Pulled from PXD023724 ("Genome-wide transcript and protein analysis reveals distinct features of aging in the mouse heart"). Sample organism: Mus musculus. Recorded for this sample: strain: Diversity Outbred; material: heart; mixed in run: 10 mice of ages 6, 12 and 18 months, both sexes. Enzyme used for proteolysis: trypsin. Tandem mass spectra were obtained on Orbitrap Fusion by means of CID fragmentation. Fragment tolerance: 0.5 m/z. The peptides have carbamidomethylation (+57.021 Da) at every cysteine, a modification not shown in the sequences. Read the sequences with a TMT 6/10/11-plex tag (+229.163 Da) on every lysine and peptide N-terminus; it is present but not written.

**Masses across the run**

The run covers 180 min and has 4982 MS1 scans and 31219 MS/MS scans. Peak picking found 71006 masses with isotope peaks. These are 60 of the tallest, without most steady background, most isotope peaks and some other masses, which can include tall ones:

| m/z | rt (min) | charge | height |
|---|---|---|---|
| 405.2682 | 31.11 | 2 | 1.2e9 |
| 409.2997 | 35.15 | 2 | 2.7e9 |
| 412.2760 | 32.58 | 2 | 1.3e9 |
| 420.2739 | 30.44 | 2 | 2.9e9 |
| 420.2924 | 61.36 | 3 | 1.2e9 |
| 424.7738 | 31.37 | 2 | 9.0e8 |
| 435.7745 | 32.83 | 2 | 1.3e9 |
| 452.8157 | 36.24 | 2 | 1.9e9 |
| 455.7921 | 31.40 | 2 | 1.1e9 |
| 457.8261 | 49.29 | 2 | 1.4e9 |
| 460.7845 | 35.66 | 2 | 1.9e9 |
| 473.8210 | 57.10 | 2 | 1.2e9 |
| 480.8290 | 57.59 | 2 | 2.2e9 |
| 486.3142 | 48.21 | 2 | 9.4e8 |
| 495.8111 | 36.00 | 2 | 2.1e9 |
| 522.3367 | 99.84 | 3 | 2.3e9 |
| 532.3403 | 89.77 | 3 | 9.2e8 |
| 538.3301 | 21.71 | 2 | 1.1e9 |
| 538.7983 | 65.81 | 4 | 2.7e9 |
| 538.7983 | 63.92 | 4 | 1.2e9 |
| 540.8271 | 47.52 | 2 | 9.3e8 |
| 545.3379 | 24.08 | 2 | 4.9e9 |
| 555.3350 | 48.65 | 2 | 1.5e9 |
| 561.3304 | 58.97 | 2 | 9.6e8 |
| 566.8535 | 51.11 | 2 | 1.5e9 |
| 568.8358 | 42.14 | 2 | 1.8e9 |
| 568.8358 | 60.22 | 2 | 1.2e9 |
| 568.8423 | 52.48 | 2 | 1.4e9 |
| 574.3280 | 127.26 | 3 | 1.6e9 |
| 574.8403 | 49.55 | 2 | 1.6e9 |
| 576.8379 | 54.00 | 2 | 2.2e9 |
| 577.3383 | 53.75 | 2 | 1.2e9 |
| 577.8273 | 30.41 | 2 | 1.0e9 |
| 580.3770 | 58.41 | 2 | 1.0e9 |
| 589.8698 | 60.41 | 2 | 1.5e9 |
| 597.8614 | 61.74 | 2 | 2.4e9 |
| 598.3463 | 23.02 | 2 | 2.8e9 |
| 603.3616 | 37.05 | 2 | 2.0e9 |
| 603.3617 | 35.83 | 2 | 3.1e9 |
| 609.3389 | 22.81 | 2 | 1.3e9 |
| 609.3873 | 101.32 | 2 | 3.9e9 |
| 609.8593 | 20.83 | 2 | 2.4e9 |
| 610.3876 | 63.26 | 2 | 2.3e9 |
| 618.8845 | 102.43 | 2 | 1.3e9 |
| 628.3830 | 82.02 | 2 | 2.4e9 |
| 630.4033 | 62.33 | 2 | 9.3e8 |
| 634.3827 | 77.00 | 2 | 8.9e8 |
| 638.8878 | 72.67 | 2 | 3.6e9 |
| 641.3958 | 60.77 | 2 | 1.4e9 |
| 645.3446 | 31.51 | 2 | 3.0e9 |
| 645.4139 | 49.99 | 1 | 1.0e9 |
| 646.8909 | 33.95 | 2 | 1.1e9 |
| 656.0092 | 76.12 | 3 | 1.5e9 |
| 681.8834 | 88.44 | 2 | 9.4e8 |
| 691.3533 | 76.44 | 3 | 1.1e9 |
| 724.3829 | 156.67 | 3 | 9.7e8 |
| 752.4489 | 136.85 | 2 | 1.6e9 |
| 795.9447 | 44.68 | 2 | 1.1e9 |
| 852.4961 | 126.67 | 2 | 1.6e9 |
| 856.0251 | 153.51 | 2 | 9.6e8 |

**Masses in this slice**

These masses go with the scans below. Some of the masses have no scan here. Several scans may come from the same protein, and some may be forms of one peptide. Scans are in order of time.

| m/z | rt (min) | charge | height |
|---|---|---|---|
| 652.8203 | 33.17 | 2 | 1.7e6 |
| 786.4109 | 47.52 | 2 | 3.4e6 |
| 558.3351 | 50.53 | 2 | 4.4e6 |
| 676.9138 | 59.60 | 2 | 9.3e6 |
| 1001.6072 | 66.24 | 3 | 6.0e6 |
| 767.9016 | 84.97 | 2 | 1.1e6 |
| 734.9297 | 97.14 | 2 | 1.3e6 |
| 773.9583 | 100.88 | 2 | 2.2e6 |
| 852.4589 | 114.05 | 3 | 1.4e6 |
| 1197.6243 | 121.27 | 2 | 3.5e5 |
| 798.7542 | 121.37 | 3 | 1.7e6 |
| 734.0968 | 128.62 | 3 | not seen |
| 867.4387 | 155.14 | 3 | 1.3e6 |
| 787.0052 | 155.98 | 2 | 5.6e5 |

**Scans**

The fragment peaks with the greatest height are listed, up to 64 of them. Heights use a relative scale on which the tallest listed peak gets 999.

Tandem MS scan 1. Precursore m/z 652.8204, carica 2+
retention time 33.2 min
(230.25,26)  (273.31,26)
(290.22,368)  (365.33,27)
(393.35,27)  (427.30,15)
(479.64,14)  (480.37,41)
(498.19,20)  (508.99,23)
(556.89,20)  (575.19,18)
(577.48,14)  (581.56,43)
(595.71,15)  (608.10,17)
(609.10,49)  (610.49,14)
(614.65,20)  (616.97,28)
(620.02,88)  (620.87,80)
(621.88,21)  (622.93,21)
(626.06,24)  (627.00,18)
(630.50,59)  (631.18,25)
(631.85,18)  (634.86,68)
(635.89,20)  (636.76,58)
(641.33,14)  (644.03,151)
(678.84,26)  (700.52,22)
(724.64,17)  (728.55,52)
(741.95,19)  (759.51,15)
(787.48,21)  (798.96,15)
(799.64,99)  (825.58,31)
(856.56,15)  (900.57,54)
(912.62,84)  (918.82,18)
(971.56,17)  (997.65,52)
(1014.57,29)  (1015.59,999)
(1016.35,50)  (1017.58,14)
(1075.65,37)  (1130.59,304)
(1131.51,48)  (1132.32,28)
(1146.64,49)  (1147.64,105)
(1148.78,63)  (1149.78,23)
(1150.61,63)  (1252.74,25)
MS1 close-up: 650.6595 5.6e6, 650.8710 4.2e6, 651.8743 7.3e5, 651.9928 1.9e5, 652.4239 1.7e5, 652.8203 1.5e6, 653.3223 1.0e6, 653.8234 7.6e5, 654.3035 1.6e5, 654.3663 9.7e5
Suggested sequence: YSTFATDDR
Assignment confidence: 99%
Protein: Enoyl-CoA hydratase, mitochondrial (Echs1, Q8BH95)
Annotation: y2-NH3 = 273.31, y2 = 290.22, a1 = 365.33, b1 = 393.35, b2 = 480.37, b3 = 581.56, p-H2O++ = 644.03, a4 = 700.52, b4 = 728.55, b5 = 799.64, y7 = 825.58, b6 = 900.57, y8 = 912.62, b7-H2O = 997.65, b7 = 1015.59, b8 = 1130.59, b8 13C = 1131.51

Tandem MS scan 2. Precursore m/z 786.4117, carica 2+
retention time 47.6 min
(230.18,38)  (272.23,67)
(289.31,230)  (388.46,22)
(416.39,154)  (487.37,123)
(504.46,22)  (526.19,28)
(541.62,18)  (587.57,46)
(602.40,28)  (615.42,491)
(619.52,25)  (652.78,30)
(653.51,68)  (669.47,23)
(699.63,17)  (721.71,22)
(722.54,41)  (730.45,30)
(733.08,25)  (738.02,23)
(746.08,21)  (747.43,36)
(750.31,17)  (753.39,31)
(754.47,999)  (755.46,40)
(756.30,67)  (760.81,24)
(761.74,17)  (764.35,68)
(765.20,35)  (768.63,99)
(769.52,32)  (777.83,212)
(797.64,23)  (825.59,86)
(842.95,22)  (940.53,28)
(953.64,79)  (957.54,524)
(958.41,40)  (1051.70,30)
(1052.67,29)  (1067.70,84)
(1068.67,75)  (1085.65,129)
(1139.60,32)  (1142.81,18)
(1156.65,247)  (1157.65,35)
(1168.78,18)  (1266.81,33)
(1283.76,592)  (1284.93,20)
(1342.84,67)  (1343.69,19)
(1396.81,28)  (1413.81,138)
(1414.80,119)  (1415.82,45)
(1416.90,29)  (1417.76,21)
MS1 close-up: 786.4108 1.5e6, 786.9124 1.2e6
Suggested sequence: WAQPLQNTDNR
Assignment confidence: 99%
Protein: EH domain-containing protein 4 (Ehd4, Q9EQP2)
Annotation: y2-NH3 = 272.23, y2 = 289.31, a1 = 388.46, b1 = 416.39, b2 = 487.37, a3 = 587.57, y5-NH3 = 602.40, b3 = 615.42, y5 = 619.52, y6-NH3 = 730.45, y6 = 747.43, p-H2O++ = 777.83, a5 = 797.64, b5 = 825.59, y8-NH3 = 940.53, b6 = 953.64, y8 = 957.54, y8 13C = 958.41, b7 = 1067.70, y9 = 1085.65, y10-NH3 = 1139.60, y10 = 1156.65, y10 13C = 1157.65, b8 = 1168.78, b9-NH3 = 1266.81, b9 = 1283.76, b9 13C = 1284.93

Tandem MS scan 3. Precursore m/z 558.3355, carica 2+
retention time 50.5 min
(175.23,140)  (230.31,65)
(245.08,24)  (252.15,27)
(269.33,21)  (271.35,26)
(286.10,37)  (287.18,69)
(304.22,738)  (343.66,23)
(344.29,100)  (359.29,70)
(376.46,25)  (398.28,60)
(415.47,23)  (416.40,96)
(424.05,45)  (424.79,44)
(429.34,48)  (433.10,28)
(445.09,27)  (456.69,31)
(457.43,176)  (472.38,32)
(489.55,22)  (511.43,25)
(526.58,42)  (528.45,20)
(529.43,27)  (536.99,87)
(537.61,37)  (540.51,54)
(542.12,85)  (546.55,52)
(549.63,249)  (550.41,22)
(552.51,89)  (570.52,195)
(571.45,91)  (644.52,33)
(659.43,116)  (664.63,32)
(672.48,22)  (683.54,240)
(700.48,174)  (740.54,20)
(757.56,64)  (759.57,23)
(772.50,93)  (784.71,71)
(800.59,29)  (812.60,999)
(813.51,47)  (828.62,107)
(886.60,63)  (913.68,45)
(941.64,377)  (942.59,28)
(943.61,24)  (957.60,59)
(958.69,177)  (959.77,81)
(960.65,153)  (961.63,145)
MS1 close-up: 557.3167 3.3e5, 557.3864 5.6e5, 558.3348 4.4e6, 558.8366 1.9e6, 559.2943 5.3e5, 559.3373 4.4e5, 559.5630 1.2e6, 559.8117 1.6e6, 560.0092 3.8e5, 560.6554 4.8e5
Suggested sequence: NIILEER
Assignment confidence: 90%
Alternatives: NLILEER - 10%
Leucine and isoleucine cannot be told apart here.
Protein: Microtubule-associated tumor suppressor candidate 2 homolog (Mtus2, Q3UHD3) (or a close relative)
Annotation (best match): y1 = 175.23, y2-NH3 = 287.18, y2 = 304.22, b1 = 344.29, a2 = 429.34, b2 = 457.43, y4-H2O = 528.45, y4-NH3 = 529.43, p-H2O++ = 549.63, b3-H2O = 552.51, b3 = 570.52, b3 13C = 571.45, y5 = 659.43, b4 = 683.54, y6 = 772.50, b5 = 812.60, b5 13C = 813.51, a6 = 913.68, b6 = 941.64, b6 13C = 942.59

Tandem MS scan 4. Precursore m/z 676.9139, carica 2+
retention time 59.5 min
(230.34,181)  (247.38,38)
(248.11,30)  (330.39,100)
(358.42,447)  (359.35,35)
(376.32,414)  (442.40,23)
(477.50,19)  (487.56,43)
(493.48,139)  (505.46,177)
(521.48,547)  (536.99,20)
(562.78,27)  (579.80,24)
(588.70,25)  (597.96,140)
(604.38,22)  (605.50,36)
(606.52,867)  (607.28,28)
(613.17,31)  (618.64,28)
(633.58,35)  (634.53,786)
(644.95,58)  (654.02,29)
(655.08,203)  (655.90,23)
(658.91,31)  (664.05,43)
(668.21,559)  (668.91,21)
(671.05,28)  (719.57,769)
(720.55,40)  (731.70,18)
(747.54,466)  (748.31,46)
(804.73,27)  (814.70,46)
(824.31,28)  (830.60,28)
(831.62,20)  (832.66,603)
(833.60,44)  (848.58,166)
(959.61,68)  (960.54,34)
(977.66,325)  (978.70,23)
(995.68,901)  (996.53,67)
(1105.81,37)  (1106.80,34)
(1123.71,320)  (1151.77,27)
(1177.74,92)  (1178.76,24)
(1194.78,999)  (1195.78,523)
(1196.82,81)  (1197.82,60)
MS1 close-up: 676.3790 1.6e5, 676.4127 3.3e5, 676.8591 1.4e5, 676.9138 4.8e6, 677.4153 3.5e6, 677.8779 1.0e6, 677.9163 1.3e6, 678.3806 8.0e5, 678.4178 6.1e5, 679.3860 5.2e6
Suggested sequence: QYIITEK
Assignment confidence: 99%
Protein: Enoyl-CoA hydratase, mitochondrial (Echs1, Q8BH95)
Annotation: a1 = 330.39, b1 or y1-H2O = 358.42, y1 = 376.32, a2 = 493.48, y2 = 505.46, b2 = 521.48, y3 or a3 = 606.52, b3 = 634.53, p-H2O++ = 668.21, y4 = 719.57, y4 13C = 720.55, b4 = 747.54, y5-H2O = 814.70, b5-H2O = 830.60, y5 = 832.66, y5 13C = 833.60, b5 = 848.58, b6-H2O = 959.61, b6 = 977.66, y6 = 995.68, y6 13C = 996.53

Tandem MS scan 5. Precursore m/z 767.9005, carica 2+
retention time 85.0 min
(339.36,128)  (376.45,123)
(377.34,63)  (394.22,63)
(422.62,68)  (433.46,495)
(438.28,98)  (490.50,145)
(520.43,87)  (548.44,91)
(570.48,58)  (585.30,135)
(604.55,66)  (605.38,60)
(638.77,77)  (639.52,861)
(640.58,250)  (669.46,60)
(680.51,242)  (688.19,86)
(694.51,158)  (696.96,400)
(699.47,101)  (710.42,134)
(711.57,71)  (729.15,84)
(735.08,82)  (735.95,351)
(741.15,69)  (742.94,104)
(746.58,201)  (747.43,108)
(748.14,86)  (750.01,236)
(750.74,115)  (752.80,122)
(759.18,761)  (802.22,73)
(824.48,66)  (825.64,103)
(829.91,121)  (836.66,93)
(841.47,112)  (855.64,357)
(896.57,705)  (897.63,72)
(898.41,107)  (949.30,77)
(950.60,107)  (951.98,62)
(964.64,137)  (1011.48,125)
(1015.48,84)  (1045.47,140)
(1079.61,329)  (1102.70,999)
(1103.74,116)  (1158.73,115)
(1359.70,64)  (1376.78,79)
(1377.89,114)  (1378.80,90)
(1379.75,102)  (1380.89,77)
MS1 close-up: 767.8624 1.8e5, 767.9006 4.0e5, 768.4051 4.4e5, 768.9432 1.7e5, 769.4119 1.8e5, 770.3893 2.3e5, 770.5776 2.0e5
Suggested sequence: FFDANYDGK
Assignment confidence: 99%
Protein: Microtubule-associated protein RP/EB family member 3 (Mapre3, Q6PER3) (or a close relative)
Annotation: y1 = 376.45, y2 = 433.46, y3 = 548.44, b3 = 639.52, b3 13C = 640.58, y4-NH3 = 694.51, b4 = 710.42, p-H2O++ = 759.18, b5 = 824.48, y5 = 825.64, y6 = 896.57, y6 13C = 897.63, y7 = 1011.48, b7 = 1102.70, b7 13C = 1103.74, y8 = 1158.73

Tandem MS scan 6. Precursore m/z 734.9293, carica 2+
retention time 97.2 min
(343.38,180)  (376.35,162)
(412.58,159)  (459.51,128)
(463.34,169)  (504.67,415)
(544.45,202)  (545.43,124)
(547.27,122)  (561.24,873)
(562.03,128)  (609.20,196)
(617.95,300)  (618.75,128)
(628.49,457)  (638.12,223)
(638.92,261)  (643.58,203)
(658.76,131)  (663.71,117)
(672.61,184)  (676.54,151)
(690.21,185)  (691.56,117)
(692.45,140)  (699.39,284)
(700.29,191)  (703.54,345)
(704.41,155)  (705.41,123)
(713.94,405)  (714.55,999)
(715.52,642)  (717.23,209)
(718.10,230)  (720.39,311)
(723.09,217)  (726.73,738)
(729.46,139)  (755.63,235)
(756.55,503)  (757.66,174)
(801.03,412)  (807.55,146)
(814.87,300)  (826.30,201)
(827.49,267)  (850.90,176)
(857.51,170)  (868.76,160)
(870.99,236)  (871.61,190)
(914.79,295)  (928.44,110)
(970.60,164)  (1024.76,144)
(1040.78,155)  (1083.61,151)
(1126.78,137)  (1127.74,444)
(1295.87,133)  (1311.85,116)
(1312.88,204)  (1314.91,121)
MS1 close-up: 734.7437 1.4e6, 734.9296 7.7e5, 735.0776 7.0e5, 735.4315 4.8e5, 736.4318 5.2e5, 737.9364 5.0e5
Suggested sequence: LSNVAPPCILR
Assignment confidence: 40%
Protein: Microtubule-associated protein RP/EB family member 3 (Mapre3, Q6PER3), if the peptide is right
Annotation: b1 = 343.38, y8++ = 463.34, b3 = 544.45, y4 = 561.24, b4 = 643.58, b5 = 714.55, y6 = 755.63, y7 = 826.30, y10 = 1126.78

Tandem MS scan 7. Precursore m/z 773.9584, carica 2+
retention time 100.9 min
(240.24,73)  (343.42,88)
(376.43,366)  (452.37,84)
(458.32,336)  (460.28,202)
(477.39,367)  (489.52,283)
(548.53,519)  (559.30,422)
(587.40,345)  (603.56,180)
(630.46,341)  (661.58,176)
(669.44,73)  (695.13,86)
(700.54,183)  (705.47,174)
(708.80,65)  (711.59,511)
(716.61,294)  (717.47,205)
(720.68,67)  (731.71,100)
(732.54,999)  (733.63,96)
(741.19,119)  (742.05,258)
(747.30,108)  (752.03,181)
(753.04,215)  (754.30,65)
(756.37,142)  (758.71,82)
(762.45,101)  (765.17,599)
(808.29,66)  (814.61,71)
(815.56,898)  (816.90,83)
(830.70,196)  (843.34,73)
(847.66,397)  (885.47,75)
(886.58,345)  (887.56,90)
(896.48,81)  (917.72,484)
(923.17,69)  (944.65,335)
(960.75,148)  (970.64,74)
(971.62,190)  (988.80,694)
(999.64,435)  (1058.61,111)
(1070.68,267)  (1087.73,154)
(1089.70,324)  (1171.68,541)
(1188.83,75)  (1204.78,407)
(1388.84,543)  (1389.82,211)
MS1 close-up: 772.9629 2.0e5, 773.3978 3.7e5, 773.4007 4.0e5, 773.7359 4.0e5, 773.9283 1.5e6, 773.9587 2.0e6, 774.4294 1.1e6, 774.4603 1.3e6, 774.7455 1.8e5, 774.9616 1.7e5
Suggested sequence: IDEIDAIATK
Assignment confidence: 99%
Protein: 26S proteasome regulatory subunit 6B (Psmc4, P54775)
Annotation: b1 = 343.42, y1 = 376.43, b2 = 458.32, y2-NH3 = 460.28, y2 = 477.39, y3 = 548.53, a3 = 559.30, b3 = 587.40, y4 = 661.58, b4 = 700.54, y5 = 732.54, y5 13C = 733.63, p-H2O++ = 765.17, b5 = 815.56, y6 = 847.66, b6 = 886.58, b6 13C = 887.56, y7 = 960.75, a7 = 971.62, b7 = 999.64, b8 = 1070.68, y8 = 1089.70, b9 = 1171.68, y9 = 1204.78

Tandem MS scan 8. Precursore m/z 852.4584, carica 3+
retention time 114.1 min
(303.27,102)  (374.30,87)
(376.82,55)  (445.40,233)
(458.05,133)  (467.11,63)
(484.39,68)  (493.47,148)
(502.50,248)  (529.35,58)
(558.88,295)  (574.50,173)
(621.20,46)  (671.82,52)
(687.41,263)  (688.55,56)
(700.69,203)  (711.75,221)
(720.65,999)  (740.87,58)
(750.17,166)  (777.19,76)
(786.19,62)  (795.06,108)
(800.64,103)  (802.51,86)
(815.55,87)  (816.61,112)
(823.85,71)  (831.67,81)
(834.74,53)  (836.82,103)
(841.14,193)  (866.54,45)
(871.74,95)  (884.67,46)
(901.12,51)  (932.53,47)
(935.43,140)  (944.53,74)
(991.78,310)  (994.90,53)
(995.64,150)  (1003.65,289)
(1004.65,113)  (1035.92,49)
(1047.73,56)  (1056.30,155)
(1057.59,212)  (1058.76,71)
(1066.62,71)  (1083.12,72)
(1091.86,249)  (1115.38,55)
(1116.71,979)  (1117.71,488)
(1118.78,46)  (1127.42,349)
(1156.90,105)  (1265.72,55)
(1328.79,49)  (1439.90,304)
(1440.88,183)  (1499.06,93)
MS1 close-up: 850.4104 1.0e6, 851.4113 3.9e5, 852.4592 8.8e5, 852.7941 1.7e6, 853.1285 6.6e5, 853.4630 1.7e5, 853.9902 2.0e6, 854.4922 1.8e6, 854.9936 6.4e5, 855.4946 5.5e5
Suggested sequence: LSSGLTSGALPDAVNQQLEAAQR
Assignment confidence: 99%
Protein: Dystonin (Dst, Q91ZU6)
Annotation: y2 = 303.27, y3 = 374.30, y4 = 445.40, b9++ = 502.50, y9++ = 529.35, b10++ = 558.88, b4 or y5 = 574.50, y12++ = 671.82, y6 or b5 = 687.41, b13++ = 700.69, y13++ = 720.65, b14++ = 750.17, y14++ = 777.19, y7 = 815.55, y16++ = 841.14, y17++ = 884.67, b8 = 932.53, y18++ or b17++ = 935.43, y19++ or b18++ = 991.78, b9 = 1003.65, b9 13C = 1004.65, b19++ = 1056.30, y9 = 1057.59, y9 13C = 1058.76, b20++ = 1091.86, b10 = 1116.71, b10 13C = 1117.71, b21++ = 1127.42, y10 = 1156.90, b12 = 1328.79, y13 = 1439.90, y13 13C = 1440.88, b14 = 1499.06

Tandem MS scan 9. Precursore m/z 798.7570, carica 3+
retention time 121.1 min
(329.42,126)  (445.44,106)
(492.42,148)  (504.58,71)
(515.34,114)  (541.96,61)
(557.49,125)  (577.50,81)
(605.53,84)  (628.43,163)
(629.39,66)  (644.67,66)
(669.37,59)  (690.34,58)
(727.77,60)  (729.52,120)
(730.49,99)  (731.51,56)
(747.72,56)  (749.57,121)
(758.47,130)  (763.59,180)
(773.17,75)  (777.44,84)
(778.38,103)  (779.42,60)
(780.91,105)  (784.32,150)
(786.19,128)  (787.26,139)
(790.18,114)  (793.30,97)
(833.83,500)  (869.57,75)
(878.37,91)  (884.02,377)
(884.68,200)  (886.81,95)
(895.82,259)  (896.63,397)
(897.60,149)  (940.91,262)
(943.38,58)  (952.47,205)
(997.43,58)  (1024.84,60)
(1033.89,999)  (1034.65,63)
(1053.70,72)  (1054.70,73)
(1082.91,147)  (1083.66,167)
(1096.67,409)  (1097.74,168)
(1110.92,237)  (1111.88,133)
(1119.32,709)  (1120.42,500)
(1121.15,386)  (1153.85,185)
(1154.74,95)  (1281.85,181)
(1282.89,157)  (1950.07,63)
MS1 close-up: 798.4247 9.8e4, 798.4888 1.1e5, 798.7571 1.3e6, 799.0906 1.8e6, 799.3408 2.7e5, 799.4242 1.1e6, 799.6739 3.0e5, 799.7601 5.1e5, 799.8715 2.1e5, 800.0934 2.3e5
Suggested sequence: VYIGSFWAQPLQNTDNRR
Assignment confidence: 99%
Protein: EH domain-containing protein 4 (Ehd4, Q9EQP2)
Annotation: b1 = 329.42, y3 = 445.44, b2 = 492.42, b7++ = 541.96, y9++ = 557.49, a3 = 577.50, b3 = 605.53, b4-H2O = 644.67, b10++ = 690.34, b5 = 749.57, y6-NH3 = 758.47, y15-H2O++ = 886.81, y15++ = 895.82, b6 = 896.63, b6 13C = 897.60, y16++ = 952.47, y17-H2O++ = 1024.84, y17++ = 1033.89, a7 = 1054.70, y9-NH3 = 1096.67, y9-NH3 13C = 1097.74, b17++ = 1110.92, b8 = 1153.85, b8 13C = 1154.74, b9 = 1281.85, b9 13C = 1282.89, b15 = 1950.07

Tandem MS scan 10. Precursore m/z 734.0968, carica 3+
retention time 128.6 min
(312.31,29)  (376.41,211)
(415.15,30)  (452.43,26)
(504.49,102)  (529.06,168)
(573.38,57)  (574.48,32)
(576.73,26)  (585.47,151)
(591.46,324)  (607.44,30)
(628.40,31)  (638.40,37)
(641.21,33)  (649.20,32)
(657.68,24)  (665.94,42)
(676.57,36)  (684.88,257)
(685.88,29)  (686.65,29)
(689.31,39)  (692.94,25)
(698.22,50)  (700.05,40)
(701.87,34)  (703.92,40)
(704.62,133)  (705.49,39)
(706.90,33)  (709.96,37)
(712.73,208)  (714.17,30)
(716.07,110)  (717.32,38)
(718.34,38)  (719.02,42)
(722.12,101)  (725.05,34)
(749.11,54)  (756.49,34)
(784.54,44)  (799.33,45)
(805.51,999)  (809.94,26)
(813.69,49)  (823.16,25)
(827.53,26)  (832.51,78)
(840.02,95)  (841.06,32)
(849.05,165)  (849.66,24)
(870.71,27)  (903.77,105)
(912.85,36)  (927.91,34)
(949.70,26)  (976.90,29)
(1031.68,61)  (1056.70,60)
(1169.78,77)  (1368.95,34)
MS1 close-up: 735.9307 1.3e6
Suggested sequence: LQTQLNELQAQLSQK
Assignment confidence: 99%
Protein: Nuclear mitotic apparatus protein 1 (Numa1, E9Q7G0)
Annotation: y1 = 376.41, y6++ = 452.43, y2 = 504.49, b7++ = 529.06, b8++ = 585.47, y3 = 591.46, b10++ = 684.88, y4 = 704.62, y4 13C = 705.49, b11++ = 749.11, b12++ = 805.51, b5 = 813.69, b13-H2O++ = 840.02, b13++ = 849.05, y6 = 903.77, y7 = 1031.68, b7 = 1056.70, b8 = 1169.78, b10 = 1368.95

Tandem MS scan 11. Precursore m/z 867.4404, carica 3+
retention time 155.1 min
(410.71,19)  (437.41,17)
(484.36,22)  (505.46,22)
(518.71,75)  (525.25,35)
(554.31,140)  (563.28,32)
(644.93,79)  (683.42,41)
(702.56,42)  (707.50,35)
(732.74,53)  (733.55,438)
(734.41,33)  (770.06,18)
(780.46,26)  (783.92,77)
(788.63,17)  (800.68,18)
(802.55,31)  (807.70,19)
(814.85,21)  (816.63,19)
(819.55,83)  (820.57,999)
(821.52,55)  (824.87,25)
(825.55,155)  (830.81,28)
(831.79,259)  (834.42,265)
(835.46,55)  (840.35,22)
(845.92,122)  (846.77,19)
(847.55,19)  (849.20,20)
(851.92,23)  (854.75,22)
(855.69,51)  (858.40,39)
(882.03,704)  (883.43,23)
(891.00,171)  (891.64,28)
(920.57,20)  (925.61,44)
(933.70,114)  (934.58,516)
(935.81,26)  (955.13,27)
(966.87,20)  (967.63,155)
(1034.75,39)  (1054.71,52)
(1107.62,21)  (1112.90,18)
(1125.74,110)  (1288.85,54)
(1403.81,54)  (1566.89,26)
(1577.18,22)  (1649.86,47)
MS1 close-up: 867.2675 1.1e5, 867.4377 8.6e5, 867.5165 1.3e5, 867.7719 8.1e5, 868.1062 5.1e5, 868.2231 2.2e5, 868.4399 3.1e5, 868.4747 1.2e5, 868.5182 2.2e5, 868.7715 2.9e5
Suggested sequence: AAGYDLFSAYDYTISPMEK
Assignment confidence: 99%
Protein: Deoxyuridine 5'-triphosphate nucleotidohydrolase (Dut, Q9CQ43)
Annotation: y2 = 505.46, b9-H2O++ = 554.31, b10++ = 644.93, b11++ = 702.56, b5 = 707.50, y4 = 733.55, y4 13C = 734.41, b12++ = 783.92, y5 or b6 = 820.57, b13-H2O++ = 825.55, b13++ = 834.42, b14-H2O++ or y13-H2O++ = 882.03, y13++ or b14++ = 891.00, b15-H2O++ = 925.61, y6 = 933.70, b15++ = 934.58, b7 = 967.63, y7 = 1034.75, b8 = 1054.71, b9 = 1125.74, b10 = 1288.85, b11 = 1403.81, b12 = 1566.89, b13-H2O = 1649.86

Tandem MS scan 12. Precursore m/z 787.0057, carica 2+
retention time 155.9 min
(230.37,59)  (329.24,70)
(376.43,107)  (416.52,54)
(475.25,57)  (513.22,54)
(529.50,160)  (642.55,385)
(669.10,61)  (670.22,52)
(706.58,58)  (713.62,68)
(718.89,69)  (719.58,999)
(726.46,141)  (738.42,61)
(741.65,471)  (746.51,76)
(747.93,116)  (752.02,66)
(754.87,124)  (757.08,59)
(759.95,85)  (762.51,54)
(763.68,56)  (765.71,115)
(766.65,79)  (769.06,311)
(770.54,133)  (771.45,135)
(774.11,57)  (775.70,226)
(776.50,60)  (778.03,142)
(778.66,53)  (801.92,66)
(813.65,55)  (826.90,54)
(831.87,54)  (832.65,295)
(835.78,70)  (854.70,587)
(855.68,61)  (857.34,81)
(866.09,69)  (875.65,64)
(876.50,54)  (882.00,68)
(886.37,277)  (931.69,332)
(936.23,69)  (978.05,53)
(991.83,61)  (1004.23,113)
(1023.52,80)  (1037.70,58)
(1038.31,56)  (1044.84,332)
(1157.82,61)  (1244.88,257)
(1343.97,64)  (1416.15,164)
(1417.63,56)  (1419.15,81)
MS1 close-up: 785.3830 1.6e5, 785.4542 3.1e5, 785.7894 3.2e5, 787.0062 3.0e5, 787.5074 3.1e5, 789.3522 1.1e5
Suggested sequence: VSLLVLPPVPGPR
Assignment confidence: 99%
Protein: Trem-like transcript 1 protein (Treml1, Q8K558)
Annotation: b2 = 416.52, b3 = 529.50, b4 = 642.55, a5 = 713.62, y7 = 719.58, b5 = 741.65, p-H2O++ = 778.03, y8 = 832.65, b6 = 854.70, b6 13C = 855.68, y9 = 931.69, y10 = 1044.84, y11 = 1157.82, y12 = 1244.88

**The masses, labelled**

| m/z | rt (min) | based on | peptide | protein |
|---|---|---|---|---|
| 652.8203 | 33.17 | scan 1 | YSTFATDDR | Echs1 |
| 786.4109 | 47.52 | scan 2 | WAQPLQNTDNR | Ehd4 |
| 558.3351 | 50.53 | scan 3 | NIILEER | Mtus2 (or a close relative) |
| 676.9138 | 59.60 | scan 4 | QYIITEK | Echs1 |
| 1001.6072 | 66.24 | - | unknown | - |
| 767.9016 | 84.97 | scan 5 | FFDANYDGK | Mapre3 (or a close relative) |
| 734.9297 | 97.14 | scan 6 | LSNVAPPCILR (only a guess) | Mapre3, if the peptide is right |
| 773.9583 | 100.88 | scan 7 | IDEIDAIATK | Psmc4 |
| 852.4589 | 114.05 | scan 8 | LSSGLTSGALPDAVNQQLEAAQR | Dst |
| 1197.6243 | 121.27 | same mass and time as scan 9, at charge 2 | VYIGSFWAQPLQNTDNRR | Ehd4 |
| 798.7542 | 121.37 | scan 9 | VYIGSFWAQPLQNTDNRR | Ehd4 |
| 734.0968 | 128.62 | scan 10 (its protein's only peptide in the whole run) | LQTQLNELQAQLSQK | Numa1 (rests on one peptide) |
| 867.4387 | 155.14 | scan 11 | AAGYDLFSAYDYTISPMEK | Dut |
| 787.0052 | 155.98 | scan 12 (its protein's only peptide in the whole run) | VSLLVLPPVPGPR | Treml1 (rests on one peptide) |

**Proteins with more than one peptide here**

- Scans 1 and 4: 2 peptides of Enoyl-CoA hydratase, mitochondrial (Echs1, Q8BH95). These scans cover residues 34-40 and 264-272 of its 290 residues.
- Scans 2 and 9: 2 peptides of EH domain-containing protein 4 (Ehd4, Q9EQP2). These scans cover residues 255-272 of its 541 residues.